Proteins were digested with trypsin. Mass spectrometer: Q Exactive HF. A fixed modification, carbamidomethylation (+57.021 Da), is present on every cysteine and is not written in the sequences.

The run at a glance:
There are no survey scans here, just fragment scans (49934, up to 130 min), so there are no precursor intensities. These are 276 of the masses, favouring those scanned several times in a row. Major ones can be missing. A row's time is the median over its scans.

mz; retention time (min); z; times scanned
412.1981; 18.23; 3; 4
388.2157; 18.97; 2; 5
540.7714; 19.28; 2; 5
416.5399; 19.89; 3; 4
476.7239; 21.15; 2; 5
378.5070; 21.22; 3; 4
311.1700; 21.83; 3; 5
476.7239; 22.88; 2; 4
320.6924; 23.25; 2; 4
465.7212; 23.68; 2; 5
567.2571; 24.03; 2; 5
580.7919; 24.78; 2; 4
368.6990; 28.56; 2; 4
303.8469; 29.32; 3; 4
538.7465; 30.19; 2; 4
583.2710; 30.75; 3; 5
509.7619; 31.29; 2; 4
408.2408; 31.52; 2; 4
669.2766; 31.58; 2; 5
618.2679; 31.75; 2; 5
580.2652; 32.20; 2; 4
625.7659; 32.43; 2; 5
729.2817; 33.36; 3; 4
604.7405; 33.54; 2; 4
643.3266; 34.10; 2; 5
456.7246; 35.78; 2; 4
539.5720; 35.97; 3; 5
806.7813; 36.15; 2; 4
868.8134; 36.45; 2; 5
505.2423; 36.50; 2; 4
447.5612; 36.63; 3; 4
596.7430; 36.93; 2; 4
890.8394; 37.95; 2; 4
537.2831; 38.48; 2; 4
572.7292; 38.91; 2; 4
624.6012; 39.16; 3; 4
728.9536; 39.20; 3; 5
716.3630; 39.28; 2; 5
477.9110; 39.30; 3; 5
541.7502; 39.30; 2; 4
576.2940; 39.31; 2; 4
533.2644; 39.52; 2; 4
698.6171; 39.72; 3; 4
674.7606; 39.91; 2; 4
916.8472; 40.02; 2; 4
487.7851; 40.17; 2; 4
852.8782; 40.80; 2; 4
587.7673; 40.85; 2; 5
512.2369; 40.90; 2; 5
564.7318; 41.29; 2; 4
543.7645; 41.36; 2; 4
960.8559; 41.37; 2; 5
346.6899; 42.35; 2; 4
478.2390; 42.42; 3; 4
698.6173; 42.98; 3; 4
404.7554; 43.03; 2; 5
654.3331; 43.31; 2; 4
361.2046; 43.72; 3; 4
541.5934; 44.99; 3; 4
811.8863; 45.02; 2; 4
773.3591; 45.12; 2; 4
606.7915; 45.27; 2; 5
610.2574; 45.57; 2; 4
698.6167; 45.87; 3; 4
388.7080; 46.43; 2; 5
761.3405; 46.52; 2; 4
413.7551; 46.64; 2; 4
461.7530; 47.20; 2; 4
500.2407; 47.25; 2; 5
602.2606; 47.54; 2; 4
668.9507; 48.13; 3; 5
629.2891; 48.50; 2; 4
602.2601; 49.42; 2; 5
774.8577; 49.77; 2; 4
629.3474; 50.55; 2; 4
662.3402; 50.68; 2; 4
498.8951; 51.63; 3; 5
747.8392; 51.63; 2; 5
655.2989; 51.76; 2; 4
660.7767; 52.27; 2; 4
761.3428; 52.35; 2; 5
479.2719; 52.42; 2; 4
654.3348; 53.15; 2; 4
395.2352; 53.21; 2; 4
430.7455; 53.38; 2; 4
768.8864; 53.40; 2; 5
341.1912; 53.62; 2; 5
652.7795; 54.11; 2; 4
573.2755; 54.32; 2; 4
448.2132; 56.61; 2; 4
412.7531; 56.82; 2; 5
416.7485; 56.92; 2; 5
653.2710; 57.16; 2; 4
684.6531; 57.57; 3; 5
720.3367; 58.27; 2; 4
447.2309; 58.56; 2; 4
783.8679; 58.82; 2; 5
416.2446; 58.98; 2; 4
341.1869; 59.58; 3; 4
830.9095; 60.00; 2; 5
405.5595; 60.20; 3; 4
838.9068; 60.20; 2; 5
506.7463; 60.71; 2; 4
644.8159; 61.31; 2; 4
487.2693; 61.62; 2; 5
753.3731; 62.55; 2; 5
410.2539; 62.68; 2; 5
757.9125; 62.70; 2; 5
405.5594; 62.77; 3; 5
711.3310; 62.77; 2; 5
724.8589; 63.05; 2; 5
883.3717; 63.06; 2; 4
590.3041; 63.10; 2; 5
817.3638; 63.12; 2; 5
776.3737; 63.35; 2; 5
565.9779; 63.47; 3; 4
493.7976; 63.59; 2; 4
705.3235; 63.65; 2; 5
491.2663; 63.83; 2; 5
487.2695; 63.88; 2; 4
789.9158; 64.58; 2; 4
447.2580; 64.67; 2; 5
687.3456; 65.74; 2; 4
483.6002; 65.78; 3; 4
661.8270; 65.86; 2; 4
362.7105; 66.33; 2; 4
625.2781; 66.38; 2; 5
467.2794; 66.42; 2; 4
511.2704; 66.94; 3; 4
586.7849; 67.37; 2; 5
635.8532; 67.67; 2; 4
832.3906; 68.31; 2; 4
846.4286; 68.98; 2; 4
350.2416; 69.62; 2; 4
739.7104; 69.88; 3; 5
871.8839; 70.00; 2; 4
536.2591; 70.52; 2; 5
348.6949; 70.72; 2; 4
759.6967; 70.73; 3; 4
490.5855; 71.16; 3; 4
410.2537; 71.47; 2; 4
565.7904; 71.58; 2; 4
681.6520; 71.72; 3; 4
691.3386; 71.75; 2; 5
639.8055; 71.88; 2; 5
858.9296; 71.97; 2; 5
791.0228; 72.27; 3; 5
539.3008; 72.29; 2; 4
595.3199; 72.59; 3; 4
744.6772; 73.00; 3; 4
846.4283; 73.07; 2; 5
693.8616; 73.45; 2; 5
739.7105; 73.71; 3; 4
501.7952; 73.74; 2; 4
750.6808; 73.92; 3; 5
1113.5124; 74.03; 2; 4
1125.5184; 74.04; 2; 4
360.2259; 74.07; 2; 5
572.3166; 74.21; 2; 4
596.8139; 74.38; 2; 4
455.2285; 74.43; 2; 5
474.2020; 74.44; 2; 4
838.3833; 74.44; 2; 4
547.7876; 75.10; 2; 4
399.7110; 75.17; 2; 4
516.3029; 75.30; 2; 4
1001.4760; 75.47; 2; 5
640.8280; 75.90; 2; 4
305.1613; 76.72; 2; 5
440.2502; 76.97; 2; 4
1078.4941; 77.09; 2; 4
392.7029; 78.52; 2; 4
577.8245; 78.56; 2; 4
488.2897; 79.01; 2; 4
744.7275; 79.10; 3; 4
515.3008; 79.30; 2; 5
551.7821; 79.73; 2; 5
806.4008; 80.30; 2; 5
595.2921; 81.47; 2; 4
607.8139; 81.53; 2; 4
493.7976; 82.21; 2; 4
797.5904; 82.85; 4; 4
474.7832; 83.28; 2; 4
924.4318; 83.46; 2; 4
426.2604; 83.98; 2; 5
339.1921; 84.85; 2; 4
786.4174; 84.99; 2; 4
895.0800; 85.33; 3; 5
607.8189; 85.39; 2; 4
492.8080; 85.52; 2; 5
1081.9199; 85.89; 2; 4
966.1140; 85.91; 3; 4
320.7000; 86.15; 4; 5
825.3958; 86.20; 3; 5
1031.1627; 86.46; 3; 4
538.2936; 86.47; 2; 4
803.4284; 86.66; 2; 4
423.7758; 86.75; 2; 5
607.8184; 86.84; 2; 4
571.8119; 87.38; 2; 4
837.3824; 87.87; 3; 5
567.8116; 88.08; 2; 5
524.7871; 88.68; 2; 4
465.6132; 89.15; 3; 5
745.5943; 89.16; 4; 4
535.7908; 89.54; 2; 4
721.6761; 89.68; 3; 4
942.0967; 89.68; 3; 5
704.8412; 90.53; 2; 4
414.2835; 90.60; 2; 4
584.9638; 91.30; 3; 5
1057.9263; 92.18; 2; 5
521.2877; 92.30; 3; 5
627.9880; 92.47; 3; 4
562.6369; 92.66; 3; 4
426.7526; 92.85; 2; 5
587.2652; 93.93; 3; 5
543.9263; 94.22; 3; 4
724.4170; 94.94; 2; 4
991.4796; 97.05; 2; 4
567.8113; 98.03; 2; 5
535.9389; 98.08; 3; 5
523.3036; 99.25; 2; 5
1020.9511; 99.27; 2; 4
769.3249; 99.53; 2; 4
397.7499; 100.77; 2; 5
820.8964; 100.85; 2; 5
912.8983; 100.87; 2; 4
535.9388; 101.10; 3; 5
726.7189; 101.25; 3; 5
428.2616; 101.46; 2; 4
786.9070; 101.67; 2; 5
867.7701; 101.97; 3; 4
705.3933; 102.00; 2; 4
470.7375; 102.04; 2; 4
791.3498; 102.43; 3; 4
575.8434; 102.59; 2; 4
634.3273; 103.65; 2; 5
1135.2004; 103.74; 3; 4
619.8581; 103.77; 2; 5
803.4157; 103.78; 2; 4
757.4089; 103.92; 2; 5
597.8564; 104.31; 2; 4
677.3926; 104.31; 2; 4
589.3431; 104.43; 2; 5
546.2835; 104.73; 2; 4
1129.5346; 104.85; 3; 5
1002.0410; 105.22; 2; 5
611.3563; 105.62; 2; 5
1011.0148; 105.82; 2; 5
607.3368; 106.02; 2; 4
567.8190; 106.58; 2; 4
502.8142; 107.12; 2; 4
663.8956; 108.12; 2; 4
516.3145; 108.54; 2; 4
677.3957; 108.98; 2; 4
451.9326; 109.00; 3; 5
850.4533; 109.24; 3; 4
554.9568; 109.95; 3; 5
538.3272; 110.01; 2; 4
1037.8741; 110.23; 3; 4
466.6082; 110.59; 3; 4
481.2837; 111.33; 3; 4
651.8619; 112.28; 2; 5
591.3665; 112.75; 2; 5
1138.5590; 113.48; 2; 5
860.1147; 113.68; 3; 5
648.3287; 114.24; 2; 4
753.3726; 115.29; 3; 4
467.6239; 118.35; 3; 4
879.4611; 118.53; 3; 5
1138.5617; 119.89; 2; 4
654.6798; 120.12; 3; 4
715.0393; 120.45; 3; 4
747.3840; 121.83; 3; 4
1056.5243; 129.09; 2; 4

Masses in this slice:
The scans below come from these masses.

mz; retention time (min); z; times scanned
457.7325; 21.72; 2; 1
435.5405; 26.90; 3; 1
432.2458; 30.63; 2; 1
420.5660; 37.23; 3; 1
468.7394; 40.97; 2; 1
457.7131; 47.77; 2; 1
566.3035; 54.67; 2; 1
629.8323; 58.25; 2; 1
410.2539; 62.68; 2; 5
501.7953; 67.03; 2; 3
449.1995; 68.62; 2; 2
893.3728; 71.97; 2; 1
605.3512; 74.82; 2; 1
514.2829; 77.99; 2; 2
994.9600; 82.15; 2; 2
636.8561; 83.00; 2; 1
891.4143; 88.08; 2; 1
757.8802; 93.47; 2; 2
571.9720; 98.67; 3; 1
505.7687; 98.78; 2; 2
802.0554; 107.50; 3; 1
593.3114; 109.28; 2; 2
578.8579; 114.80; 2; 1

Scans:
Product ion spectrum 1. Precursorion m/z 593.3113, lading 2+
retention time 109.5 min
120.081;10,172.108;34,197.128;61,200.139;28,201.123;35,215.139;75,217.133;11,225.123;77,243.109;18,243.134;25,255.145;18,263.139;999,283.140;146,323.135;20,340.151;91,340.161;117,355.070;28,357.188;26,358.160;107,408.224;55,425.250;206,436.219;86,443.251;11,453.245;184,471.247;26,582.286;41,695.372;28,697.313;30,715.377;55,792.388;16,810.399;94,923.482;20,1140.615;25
Best match: EIDIPGQGLPF, probability 0.99
Fragment matches: 263.139 = y2, 453.245 = PGQGL internal, 283.140 = PGQ internal, 340.161 = PGQG internal, 358.160 = b3, 810.399 = b8, 340.151 = b3-H2O, 225.123 = b2-H2O, 215.139 = a2, 715.377 = y7, 471.247 = b4, 243.134 = b2, 923.482 = b9, 243.109 = GQG internal, 792.388 = b8-H2O, 443.251 = a4, 120.081 = imm. F

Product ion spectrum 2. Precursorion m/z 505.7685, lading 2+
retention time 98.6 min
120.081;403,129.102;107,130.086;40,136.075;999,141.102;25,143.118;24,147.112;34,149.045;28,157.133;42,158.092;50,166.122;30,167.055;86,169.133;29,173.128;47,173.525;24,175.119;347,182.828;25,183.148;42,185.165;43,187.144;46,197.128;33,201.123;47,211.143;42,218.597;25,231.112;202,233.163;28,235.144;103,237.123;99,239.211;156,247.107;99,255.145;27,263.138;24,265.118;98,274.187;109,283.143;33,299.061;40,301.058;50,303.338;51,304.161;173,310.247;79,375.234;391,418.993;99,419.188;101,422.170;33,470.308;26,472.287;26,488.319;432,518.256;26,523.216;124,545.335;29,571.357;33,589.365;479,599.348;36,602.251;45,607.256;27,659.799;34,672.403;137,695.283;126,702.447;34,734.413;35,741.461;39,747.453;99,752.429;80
Best match: (pyro)-QFYTLTVR, probability 0.99
Fragment matches: 136.075 = imm. Y, 589.365 = y5, 488.319 = y4, 120.081 = imm. F, 375.234 = y3, 175.119 = y1, 231.112 = a2, 523.216 = b4, 274.187 = y2, 247.107 = YT-H2O internal, 237.123 = YT-CO internal, 265.118 = YT internal, 752.429 = y6, 158.092 = y1-NH3, 201.123 = TV internal, 173.128 = TV-CO internal, 734.413 = y6-H2O, 571.357 = y5-H2O, 422.170 = b3, 470.308 = y4-H2O

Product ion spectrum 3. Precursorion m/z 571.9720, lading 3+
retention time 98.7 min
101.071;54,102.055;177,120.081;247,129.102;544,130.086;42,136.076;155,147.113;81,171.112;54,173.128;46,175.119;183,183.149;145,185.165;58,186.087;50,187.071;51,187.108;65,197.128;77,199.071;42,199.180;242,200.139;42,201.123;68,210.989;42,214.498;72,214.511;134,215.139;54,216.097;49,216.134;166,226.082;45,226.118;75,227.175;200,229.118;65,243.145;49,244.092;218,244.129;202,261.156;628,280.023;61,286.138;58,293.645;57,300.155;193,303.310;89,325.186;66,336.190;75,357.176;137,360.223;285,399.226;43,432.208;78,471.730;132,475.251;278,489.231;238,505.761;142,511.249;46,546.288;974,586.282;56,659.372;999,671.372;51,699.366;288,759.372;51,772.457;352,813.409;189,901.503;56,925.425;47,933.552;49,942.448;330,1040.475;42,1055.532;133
Best match: no reliable match

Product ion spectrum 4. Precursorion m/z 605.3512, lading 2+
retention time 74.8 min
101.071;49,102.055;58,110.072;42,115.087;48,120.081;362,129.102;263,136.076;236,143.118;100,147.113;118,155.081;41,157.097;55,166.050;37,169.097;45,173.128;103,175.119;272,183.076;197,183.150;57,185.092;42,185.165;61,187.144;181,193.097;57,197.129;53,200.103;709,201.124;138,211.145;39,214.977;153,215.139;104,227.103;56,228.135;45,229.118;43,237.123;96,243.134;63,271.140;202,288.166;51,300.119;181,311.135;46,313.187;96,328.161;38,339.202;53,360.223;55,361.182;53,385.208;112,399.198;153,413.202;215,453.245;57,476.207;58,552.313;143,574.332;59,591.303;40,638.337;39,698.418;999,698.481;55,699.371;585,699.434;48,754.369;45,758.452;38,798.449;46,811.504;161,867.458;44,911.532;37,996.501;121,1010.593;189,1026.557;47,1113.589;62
Best match: AQAQIPGLANVK, probability 0.99
Fragment matches: 698.418 = y7, 200.103 = b2, 129.102 = y1-H2O, 271.140 = b3, 183.076 = b2-NH3, 1010.593 = y10, 811.504 = y8, 399.198 = b4, 552.313 = PGLANV internal, 147.113 = y1, 313.187 = AQI internal, 453.245 = PGLAN internal, 360.223 = y3, 339.202 = QIP internal, 101.071 = imm. Q, 328.161 = QAQ internal

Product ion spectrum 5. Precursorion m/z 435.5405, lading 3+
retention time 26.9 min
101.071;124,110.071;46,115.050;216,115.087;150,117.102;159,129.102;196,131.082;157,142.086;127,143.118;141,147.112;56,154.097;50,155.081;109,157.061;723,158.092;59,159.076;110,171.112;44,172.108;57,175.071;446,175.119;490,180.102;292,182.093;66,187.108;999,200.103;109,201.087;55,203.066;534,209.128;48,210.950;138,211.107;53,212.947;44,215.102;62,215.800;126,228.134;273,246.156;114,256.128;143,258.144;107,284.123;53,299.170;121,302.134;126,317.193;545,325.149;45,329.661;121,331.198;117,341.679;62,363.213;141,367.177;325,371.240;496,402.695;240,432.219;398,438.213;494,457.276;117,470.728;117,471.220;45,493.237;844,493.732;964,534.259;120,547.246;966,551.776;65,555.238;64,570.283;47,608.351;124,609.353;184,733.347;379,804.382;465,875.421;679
Best match: SDNIARENEEK, probability 0.50
Fragment matches: 875.421 = y7, 203.066 = b2, 438.213 = y7^2+, 804.382 = y6, 175.071 = a2, 402.695 = y6^2+, 129.102 = y1-H2O, 299.170 = NIA internal, 258.144 = y2-H2O, 551.776 = y9^2+, 147.112 = y1

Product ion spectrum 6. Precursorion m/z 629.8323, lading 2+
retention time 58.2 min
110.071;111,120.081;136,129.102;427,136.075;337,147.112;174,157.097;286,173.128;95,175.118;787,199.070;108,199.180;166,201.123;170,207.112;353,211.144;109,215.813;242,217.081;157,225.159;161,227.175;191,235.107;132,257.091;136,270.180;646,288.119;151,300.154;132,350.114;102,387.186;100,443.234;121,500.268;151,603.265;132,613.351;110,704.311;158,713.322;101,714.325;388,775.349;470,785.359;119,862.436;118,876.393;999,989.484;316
Best match: GVLLTATCPGNR, probability 0.50 or GVLITATCPGNR, probability 0.50
Fragment matches, assuming the first: 876.393 = y8, 175.118 = y1, 270.180 = b3, 775.349 = y7, 129.102 = a2, 989.484 = y9, 157.097 = b2, 227.175 = LL internal, 199.180 = LL-CO internal, 704.311 = y6, 603.265 = y5, 443.234 = y4

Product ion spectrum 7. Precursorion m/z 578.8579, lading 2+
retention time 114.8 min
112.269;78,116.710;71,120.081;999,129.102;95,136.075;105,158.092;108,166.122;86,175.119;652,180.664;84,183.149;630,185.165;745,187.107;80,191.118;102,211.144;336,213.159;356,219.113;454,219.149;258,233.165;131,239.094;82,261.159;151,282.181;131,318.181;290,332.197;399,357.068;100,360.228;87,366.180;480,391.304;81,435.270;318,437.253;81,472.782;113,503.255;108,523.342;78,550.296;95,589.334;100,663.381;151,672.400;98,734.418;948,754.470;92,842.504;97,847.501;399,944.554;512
Best match: IVPLAIDFLR, probability 0.99
Fragment matches: 120.081 = imm. F, 734.418 = y6, 185.165 = a2, 175.119 = y1, 183.149 = PL-CO internal, 944.554 = y8, 332.197 = y5^2+, 847.501 = y7, 213.159 = b2, 211.144 = PL internal, 435.270 = y3, 663.381 = y5, 261.159 = FL internal, 233.165 = FL-CO internal, 282.181 = PLA internal, 472.782 = y8^2+, 158.092 = y1-NH3, 550.296 = y4

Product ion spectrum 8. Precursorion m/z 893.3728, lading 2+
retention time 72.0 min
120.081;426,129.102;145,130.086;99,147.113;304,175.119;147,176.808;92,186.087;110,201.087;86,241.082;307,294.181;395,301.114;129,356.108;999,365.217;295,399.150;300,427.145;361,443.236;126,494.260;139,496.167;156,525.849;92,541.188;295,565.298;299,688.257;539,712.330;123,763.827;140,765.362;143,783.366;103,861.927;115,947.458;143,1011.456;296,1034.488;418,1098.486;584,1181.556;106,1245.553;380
Best match: (pyro)-QEDANFSNNAM(ox)AEAFK, probability 0.99
Fragment matches: 356.108 = b3, 1098.486 = y10, 688.257 = b6, 120.081 = imm. F, 1034.488 = y10-CH4SO, 294.181 = y2, 1245.553 = y11, 427.145 = b4, 241.082 = b2, 147.113 = y1, 399.150 = a4, 565.298 = y5, 1011.456 = y9, 365.217 = y3, 541.188 = b5, 129.102 = y1-H2O, 765.362 = y7-H2O, 947.458 = y9-CH4SO, 494.260 = y4, 301.114 = DAN internal, 712.330 = y6, 186.087 = AN internal, 1181.556 = y11-CH4SO, 783.366 = y7, 130.086 = y1-NH3, 201.087 = AE internal

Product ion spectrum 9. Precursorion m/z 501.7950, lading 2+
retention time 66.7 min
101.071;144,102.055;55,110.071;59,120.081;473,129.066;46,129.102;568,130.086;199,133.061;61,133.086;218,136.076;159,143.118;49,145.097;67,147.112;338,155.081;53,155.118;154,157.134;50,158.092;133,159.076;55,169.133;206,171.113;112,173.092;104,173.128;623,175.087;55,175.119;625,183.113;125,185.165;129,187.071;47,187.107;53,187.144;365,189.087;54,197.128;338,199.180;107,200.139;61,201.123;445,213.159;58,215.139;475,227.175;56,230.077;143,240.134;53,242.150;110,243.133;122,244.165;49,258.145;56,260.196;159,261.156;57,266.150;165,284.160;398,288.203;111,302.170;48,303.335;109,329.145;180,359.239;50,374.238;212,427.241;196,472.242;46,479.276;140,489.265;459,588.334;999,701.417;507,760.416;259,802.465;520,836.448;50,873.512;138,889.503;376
Best match: LSTLVDNIK, probability 0.99
Fragment matches: 588.334 = y5, 173.128 = a2, 129.102 = y1-H2O, 802.465 = y7, 701.417 = y6, 215.139 = TL internal, 489.265 = y4, 201.123 = b2, 284.160 = b3-H2O, 889.503 = y8, 187.144 = TL-CO internal, 197.128 = TL-H2O internal, 147.112 = y1, 374.238 = y3, 130.086 = y1-NH3, 329.145 = VDN internal, 260.196 = y2, 230.077 = DN internal, 185.165 = LV-CO internal, 183.113 = b2-H2O, 213.159 = LV internal, 189.087 = ST internal, 302.170 = b3, 472.242 = y4-NH3

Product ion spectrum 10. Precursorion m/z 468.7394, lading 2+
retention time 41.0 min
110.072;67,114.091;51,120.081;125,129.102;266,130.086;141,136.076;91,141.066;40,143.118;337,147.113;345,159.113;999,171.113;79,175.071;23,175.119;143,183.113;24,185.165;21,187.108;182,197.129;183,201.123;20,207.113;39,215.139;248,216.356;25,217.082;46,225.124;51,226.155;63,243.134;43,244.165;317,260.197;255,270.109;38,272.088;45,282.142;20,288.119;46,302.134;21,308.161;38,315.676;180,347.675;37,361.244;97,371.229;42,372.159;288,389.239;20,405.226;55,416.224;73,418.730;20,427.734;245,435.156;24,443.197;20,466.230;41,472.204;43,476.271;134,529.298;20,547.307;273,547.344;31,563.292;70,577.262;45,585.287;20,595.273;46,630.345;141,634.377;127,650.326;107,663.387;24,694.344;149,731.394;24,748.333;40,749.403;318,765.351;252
Best match: ELM(ox)ASEIK, probability 0.99
Fragment matches: 147.113 = y1, 372.159 = b3-H2O, 547.307 = y5, 129.102 = y1-H2O, 260.197 = y2, 215.139 = a2, 315.676 = y6-CH4SO^2+, 694.344 = y6, 130.086 = y1-NH3, 630.345 = y6-CH4SO, 476.271 = y4, 225.124 = b2-H2O, 288.119 = ASE internal, 243.134 = b2, 371.229 = y3-H2O, 270.109 = ASE-H2O internal, 347.675 = y6^2+, 435.156 = M(ox)ASE internal, 389.239 = y3, 443.197 = b4-H2O, 529.298 = y5-H2O

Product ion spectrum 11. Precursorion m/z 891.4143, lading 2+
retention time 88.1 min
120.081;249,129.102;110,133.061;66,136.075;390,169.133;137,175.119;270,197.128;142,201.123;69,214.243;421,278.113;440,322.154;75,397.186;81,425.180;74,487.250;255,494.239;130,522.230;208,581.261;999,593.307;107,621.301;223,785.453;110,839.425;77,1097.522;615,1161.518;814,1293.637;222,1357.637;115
Best match: GGYFPVPPVDSTQDM(ox)R, probability 0.90
Fragment matches: 581.261 = y10^2+, 1161.518 = y10, 1097.522 = y10-CH4SO, 278.113 = b3, 136.075 = imm. Y, 175.119 = y1, 120.081 = imm. F, 621.301 = b6, 1293.637 = y12-CH4SO, 522.230 = b5, 197.128 = PV internal, 169.133 = PV-CO internal, 494.239 = a5, 1357.637 = y12, 593.307 = a6, 397.186 = a4, 322.154 = y2, 425.180 = b4

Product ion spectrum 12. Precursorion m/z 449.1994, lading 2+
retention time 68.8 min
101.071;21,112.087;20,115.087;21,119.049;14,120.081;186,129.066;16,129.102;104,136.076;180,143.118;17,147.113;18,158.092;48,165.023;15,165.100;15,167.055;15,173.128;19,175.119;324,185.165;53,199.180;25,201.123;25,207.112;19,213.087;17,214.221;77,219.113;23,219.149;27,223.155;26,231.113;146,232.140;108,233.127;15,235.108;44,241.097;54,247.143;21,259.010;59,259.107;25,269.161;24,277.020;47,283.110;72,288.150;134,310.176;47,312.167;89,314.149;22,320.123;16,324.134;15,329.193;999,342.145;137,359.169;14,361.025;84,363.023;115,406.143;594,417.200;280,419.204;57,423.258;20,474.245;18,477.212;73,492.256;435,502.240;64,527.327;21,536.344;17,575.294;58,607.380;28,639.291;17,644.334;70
Best match: (pyro)-QFM(ox)YPGR, probability 0.99
Fragment matches: 329.193 = y3, 406.143 = b3, 492.256 = y4, 175.119 = y1, 417.200 = p-CH4SO^2+, 120.081 = imm. F, 136.076 = imm. Y, 231.113 = a2, 342.145 = b3-CH4SO, 232.140 = y2, 312.167 = y3-NH3, 575.294 = y5-CH4SO, 241.097 = b2-H2O, 158.092 = y1-NH3, 259.107 = b2, 101.071 = imm. Q, 112.087 = imm. R-NH3, 474.245 = y4-H2O, 639.291 = y5

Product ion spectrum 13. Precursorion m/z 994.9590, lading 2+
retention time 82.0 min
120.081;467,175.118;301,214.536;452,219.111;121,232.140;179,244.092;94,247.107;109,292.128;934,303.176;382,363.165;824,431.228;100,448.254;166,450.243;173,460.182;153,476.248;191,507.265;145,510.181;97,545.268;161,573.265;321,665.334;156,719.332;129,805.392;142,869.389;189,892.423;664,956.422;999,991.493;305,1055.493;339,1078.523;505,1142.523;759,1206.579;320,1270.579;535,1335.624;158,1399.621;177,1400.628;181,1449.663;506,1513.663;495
Best match: SGFALNEQSVSGM(ox)GTGFAGR, probability 0.99
Fragment matches: 956.422 = y10, 292.128 = b3, 363.165 = b4, 1142.523 = y12, 892.423 = y10-CH4SO, 1270.579 = y13, 1449.663 = y15-CH4SO, 1078.523 = y12-CH4SO, 1513.663 = y15, 120.081 = imm. F, 303.176 = y3, 1055.493 = y11, 573.265 = b6-NH3, 1206.579 = y13-CH4SO, 991.493 = y11-CH4SO, 175.118 = y1, 476.248 = b5, 869.389 = y9, 1400.628 = y14 M+1, 232.140 = y2, 1399.621 = y14, 450.243 = y4, 448.254 = a5, 1335.624 = y14-CH4SO, 665.334 = y7, 507.265 = y5, 805.392 = y9-CH4SO, 719.332 = b7, 219.111 = FA internal, 244.092 = NE internal

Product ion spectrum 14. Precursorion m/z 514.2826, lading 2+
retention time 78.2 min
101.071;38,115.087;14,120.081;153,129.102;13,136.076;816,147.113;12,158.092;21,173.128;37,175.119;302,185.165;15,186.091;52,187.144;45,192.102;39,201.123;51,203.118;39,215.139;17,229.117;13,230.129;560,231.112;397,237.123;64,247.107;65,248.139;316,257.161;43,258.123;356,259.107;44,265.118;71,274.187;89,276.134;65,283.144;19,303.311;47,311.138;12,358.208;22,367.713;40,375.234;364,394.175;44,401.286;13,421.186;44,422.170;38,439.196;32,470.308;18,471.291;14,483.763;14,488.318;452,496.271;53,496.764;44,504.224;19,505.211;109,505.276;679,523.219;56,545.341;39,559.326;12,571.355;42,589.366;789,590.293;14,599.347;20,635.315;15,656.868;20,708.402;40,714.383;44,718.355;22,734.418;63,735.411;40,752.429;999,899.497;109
Relative to scan 2, the neutral mass is about 17.03 Da heavier. Recurring here: that scan's y1, y2, y3, y4, y5 and y6. Shifted by that mass: scan 2's b3 to 439.196.
Best match: QFYTLTVR, probability 0.99
Fragment matches: 752.429 = y6, 136.076 = imm. Y, 589.366 = y5, 505.276 = p-H2O^2+, 488.318 = y4, 375.234 = y3, 258.123 = b2-H2O, 248.139 = a2, 175.119 = y1, 120.081 = imm. F, 899.497 = y7, 274.187 = y2, 265.118 = YT internal, 247.107 = YT-H2O internal, 276.134 = b2, 237.123 = YT-CO internal, 734.418 = y6-H2O, 523.219 = b4-NH3, 201.123 = TV internal, 187.144 = TL-CO internal, 259.107 = b2-NH3, 421.186 = b3-H2O, 257.161 = y2-NH3, 571.355 = y5-H2O, 367.713 = y6-H2O^2+, 422.170 = b3-NH3, 101.071 = a1, 173.128 = TV-CO internal, 439.196 = b3, 358.208 = y3-NH3, 158.092 = y1-NH3, 283.144 = FY-CO internal, 470.308 = y4-H2O, 215.139 = TL internal, 635.315 = b5-H2O, 471.291 = y4-NH3, 311.138 = FY internal

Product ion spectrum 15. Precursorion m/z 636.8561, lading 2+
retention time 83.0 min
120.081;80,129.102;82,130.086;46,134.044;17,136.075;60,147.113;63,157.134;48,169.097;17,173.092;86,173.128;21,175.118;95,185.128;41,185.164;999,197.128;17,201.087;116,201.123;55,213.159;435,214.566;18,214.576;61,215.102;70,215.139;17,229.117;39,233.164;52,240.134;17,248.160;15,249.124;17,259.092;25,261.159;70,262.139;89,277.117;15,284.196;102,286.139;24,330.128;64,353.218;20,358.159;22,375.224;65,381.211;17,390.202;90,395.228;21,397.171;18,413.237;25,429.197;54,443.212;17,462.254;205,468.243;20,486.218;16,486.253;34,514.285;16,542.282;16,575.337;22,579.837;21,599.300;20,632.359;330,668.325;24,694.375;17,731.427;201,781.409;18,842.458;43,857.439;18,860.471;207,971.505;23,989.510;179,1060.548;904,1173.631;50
Best match: VIAEEVGLSLDK, probability 0.99
Fragment matches: 185.164 = a2, 1060.548 = y10, 213.159 = b2, 632.359 = y6, 860.471 = y8, 462.254 = y4, 731.427 = y7, 989.510 = y9, 201.087 = AE internal, 284.196 = b3, 262.139 = y2, 173.092 = AE-CO internal, 129.102 = y1-H2O, 375.224 = y3, 330.128 = AEE internal, 147.113 = y1, 201.123 = LS internal, 429.197 = AEEV internal, 1173.631 = y11, 157.134 = IA-CO internal, 130.086 = y1-NH3, 842.458 = y8-H2O, 185.128 = IA internal, 229.117 = EV internal, 486.253 = y9-H2O^2+, 259.092 = EE internal, 413.237 = b4, 286.139 = EVG internal, 971.505 = y9-H2O, 575.337 = y5, 358.159 = EEV internal, 395.228 = b4-H2O, 173.128 = LS-CO internal, 443.212 = IAEE internal, 514.285 = a5, 542.282 = b5

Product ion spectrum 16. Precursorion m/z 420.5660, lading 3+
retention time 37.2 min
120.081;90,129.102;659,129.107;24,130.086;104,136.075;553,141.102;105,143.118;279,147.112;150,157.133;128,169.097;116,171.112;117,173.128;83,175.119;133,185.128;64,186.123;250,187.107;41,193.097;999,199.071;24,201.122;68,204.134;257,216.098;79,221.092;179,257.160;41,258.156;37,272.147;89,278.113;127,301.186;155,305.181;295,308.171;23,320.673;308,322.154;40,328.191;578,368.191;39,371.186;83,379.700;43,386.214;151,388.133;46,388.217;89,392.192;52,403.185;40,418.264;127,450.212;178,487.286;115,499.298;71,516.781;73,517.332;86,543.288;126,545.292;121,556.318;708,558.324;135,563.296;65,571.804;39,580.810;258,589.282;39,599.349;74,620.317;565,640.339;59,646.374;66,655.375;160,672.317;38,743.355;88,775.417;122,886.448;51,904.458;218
Best match: VAGKEEEVITGK, probability 0.99
Fragment matches: 129.102 = y1-H2O, 305.181 = y3, 143.118 = a2, 580.810 = y11^2+, 204.134 = y2, 186.123 = y2-H2O, 904.458 = y8, 147.112 = y1, 418.264 = y4, 775.417 = y7, 545.292 = y10^2+, 171.112 = b2, 130.086 = y1-NH3, 743.355 = b7, 517.332 = y5, 516.781 = y9^2+, 201.122 = y4-NH3^2+, 646.374 = y6, 886.448 = y8-H2O, 388.133 = EEE internal, 379.700 = y7-NH3^2+, 257.160 = AGK internal, 187.107 = y2-NH3, 571.804 = y11-H2O^2+

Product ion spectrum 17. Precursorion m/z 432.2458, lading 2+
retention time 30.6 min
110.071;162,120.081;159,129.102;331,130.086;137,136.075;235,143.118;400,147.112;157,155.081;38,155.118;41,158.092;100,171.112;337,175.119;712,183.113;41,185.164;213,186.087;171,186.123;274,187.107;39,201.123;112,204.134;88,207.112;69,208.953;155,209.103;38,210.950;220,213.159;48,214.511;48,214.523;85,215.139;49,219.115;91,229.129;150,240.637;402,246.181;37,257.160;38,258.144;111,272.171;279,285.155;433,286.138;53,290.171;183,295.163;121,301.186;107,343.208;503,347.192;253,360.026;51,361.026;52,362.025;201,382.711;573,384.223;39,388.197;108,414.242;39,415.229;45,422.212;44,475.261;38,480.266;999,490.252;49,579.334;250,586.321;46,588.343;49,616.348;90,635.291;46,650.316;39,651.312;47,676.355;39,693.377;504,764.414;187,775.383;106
Best match: VANVHAPR, probability 0.99
Fragment matches: 480.266 = y4, 175.119 = y1, 382.711 = y7^2+, 693.377 = y6, 343.208 = y3, 285.155 = b3, 240.637 = y4^2+, 143.118 = a2, 171.112 = b2, 272.171 = y2, 347.192 = y6^2+, 579.334 = y5, 764.414 = y7, 290.171 = y5^2+, 186.087 = AN internal, 110.071 = imm. H, 158.092 = y1-NH3, 422.212 = ANVH internal, 384.223 = b4, 676.355 = y6-NH3, 209.103 = HA internal, 257.160 = a3

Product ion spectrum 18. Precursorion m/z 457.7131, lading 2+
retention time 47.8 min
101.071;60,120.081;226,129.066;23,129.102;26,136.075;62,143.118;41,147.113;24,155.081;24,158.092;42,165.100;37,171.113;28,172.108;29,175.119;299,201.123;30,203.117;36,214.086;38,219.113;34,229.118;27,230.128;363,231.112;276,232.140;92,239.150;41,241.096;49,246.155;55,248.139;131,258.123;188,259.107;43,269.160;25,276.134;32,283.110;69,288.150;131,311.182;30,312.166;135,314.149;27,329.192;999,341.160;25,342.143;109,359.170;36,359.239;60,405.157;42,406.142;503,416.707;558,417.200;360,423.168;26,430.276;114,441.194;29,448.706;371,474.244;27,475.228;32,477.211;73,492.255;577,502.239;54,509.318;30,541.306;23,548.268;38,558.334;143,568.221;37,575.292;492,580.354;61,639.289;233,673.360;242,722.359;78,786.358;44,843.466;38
Compared with scan 12, the neutral mass is about 17.03 Da heavier. The peaks in common include that scan's y1, y2, y3, y4 and y5. Moved by the same mass: scan 12's b2 to 276.134, b3 to 423.168.
Best match: QFM(ox)YPGR, probability 0.99
Fragment matches: 329.192 = y3, 492.255 = y4, 406.142 = b3-NH3, 575.292 = y5-CH4SO, 448.706 = p-H2O^2+, 175.119 = y1, 639.289 = y5, 120.081 = imm. F, 258.123 = b2-H2O, 312.166 = y3-NH3, 248.139 = a2, 232.140 = y2, 722.359 = y6-CH4SO, 136.075 = imm. Y, 101.071 = a1, 786.358 = y6, 259.107 = b2-NH3, 158.092 = y1-NH3, 405.157 = b3-H2O, 568.221 = b4-H2O, 359.170 = b3-CH4SO, 475.228 = y4-NH3, 276.134 = b2, 311.182 = y3-H2O, 474.244 = y4-H2O, 423.168 = b3, 155.081 = PG internal

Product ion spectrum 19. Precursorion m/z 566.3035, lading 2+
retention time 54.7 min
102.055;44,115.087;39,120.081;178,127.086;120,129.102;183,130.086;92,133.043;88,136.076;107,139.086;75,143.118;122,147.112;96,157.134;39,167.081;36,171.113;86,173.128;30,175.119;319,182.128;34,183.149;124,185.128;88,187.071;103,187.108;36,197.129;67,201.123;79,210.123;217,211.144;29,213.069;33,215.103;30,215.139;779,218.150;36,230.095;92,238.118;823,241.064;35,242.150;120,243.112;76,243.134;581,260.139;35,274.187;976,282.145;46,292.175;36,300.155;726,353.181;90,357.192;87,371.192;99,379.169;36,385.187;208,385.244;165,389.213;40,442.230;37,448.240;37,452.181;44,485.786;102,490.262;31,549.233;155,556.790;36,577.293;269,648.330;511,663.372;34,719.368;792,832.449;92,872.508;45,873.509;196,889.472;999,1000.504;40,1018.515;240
Best match: IEGLAASTDVR, probability 0.99
Fragment matches: 889.472 = y9, 274.187 = y2, 719.368 = y7, 215.139 = a2, 300.155 = b3, 243.134 = b2, 648.330 = y6, 175.119 = y1, 577.293 = y5, 1018.515 = y10, 143.118 = GL-CO internal, 242.150 = GLA internal, 187.071 = EG internal, 371.192 = EGLA internal, 832.449 = y8, 185.128 = LA internal, 171.113 = GL internal, 282.145 = b3-H2O, 102.055 = imm. E, 1000.504 = y10-H2O, 389.213 = y3, 157.134 = LA-CO internal, 187.108 = DV-CO internal, 490.262 = y4, 215.103 = DV internal

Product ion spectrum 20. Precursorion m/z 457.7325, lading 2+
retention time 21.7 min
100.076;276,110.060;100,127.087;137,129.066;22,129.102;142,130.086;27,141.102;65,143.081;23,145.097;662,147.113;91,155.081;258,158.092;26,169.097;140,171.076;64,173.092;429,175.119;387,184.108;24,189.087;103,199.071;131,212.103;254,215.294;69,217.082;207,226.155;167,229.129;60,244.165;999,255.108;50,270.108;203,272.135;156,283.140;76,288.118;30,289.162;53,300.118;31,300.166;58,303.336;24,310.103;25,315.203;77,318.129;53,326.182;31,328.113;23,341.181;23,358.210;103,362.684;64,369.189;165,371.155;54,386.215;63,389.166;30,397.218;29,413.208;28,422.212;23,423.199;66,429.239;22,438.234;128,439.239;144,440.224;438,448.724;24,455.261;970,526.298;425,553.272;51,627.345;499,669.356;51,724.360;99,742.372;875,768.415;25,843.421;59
Best match: ATDTAPNPK, probability 0.99
Fragment matches: 244.165 = y2, 455.261 = y4, 742.372 = y7, 145.097 = a2, 627.345 = y6, 173.092 = b2, 526.298 = y5, 155.081 = b2-H2O, 212.103 = PN internal, 217.082 = TD internal, 270.108 = b3-H2O, 226.155 = y2-H2O, 129.102 = y1-H2O, 169.097 = AP internal, 199.071 = TD-H2O internal, 438.234 = y4-NH3, 358.210 = y3, 189.087 = TD-CO internal, 724.360 = y7-H2O, 147.113 = y1, 283.140 = APN internal, 141.102 = AP-CO internal, 362.684 = y7-H2O^2+, 843.421 = y8, 371.155 = b4-H2O, 318.129 = TDT internal, 300.118 = TDT-H2O internal, 389.166 = b4, 288.118 = b3, 413.208 = y8-H2O^2+, 130.086 = y1-NH3, 184.108 = PN-CO internal, 448.724 = p-H2O^2+, 341.181 = y3-NH3, 422.212 = y8^2+

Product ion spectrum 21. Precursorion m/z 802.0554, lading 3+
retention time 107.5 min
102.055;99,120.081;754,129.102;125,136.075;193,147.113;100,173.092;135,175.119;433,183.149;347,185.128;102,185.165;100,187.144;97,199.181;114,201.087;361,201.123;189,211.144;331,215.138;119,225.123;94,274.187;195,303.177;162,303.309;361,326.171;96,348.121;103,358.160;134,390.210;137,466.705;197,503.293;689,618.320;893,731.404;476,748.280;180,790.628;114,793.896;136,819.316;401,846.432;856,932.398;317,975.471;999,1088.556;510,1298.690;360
Best match: AEEAAEM(ox)AISSPLLEDIDLSGAR, probability 0.99
Fragment matches: 975.471 = y9, 618.320 = y6, 846.432 = y8, 503.293 = y5, 1088.556 = y10, 731.404 = y7, 175.119 = y1, 819.316 = b8, 201.087 = b2, 1298.690 = y12, 183.149 = PL-CO internal, 211.144 = PL internal, 932.398 = b9, 201.123 = IS internal, 748.280 = b7, 303.177 = y3, 390.210 = y4, 173.092 = a2, 358.160 = LED internal, 348.121 = AEM(ox) internal, 185.128 = AI internal, 102.055 = imm. E

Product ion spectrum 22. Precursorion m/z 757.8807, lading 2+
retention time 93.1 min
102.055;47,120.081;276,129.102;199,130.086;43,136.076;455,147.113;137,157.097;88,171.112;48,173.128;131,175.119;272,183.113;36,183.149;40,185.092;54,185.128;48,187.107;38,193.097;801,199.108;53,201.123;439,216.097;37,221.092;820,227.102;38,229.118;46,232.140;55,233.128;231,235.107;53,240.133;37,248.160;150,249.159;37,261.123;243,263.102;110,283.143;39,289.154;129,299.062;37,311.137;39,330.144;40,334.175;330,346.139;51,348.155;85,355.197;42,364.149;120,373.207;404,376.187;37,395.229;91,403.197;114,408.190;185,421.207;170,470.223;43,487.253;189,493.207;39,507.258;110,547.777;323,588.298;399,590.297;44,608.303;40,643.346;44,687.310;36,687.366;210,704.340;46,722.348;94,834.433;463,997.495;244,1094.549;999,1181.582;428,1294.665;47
Best match: GYLSPYFVNKPET, probability 0.99
Fragment matches: 1094.549 = y9, 221.092 = b2, 193.097 = a2, 834.433 = y7, 136.076 = imm. Y, 201.123 = LS internal, 1181.582 = y10, 588.298 = y5, 334.175 = b3, 547.777 = y9^2+, 120.081 = imm. F, 997.495 = y8, 261.123 = PY internal, 233.128 = PY-CO internal, 687.366 = y6, 408.190 = PYF internal, 421.207 = b4, 173.128 = LS-CO internal, 403.197 = b4-H2O, 507.258 = PYFV internal, 157.097 = SP-CO internal, 348.155 = SPY internal, 185.092 = SP internal, 199.108 = PE-CO internal, 1294.665 = y11, 102.055 = y1-H2O, 355.197 = KPE internal, 330.144 = SPY-H2O internal, 311.137 = YF internal, 283.143 = YF-CO internal, 227.102 = PE internal, 183.113 = LS-H2O internal

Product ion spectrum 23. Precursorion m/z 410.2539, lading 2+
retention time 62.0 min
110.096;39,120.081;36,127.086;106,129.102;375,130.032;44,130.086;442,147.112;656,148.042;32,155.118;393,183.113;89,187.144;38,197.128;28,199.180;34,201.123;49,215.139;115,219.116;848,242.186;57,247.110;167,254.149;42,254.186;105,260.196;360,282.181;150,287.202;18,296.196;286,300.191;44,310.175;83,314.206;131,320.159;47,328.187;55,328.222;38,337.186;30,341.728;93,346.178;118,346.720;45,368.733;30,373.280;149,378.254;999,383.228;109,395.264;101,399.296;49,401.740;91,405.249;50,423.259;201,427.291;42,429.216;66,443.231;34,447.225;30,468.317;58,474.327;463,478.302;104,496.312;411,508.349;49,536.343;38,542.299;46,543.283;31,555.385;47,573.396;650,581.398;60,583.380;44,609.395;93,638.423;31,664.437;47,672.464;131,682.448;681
Best match: M(ox)VVTLIK, probability 0.99
Fragment matches: 378.254 = p-CH4SO^2+, 219.116 = a2, 147.112 = y1, 573.396 = y5, 474.327 = y4, 130.086 = y1-NH3, 496.312 = b5-CH4SO, 129.102 = y1-H2O, 260.196 = y2, 296.196 = VTL-H2O internal, 247.110 = b2, 282.181 = b3-CH4SO, 373.280 = y3, 314.206 = VTL internal, 672.464 = y6, 346.178 = b3, 215.139 = TL internal, 383.228 = b4-CH4SO, 609.395 = b6-CH4SO, 401.740 = p-NH3^2+, 183.113 = b2-CH4SO, 429.216 = b4-H2O, 242.186 = y2-H2O, 201.123 = VT internal, 555.385 = y5-H2O, 542.299 = b5-H2O, 300.191 = VVT internal, 427.291 = VTLI internal, 187.144 = TL-CO internal, 328.222 = y6-NH3^2+, 447.225 = b4, 197.128 = TL-H2O internal, 287.202 = y5^2+

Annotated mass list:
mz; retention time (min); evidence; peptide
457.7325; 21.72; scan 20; ATDTAPNPK
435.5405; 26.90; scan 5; SDNIARENEEK (only a guess)
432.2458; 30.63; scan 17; VANVHAPR
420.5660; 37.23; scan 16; VAGKEEEVITGK
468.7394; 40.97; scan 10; ELM(ox)ASEIK
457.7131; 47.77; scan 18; QFM(ox)YPGR
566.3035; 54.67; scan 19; IEGLAASTDVR
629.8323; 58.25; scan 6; GVLLTATCPGNR (I or L uncertain)
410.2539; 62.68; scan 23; M(ox)VVTLIK
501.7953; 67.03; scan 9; LSTLVDNIK
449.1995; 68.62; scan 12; (pyro)-QFM(ox)YPGR
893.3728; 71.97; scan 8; (pyro)-QEDANFSNNAM(ox)AEAFK
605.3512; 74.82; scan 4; AQAQIPGLANVK
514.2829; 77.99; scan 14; QFYTLTVR
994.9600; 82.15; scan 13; SGFALNEQSVSGM(ox)GTGFAGR
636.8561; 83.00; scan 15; VIAEEVGLSLDK
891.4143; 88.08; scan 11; GGYFPVPPVDSTQDM(ox)R
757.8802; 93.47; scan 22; GYLSPYFVNKPET
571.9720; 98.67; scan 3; not assigned
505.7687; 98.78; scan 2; (pyro)-QFYTLTVR
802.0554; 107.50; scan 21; AEEAAEM(ox)AISSPLLEDIDLSGAR
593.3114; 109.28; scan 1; EIDIPGQGLPF
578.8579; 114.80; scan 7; IVPLAIDFLR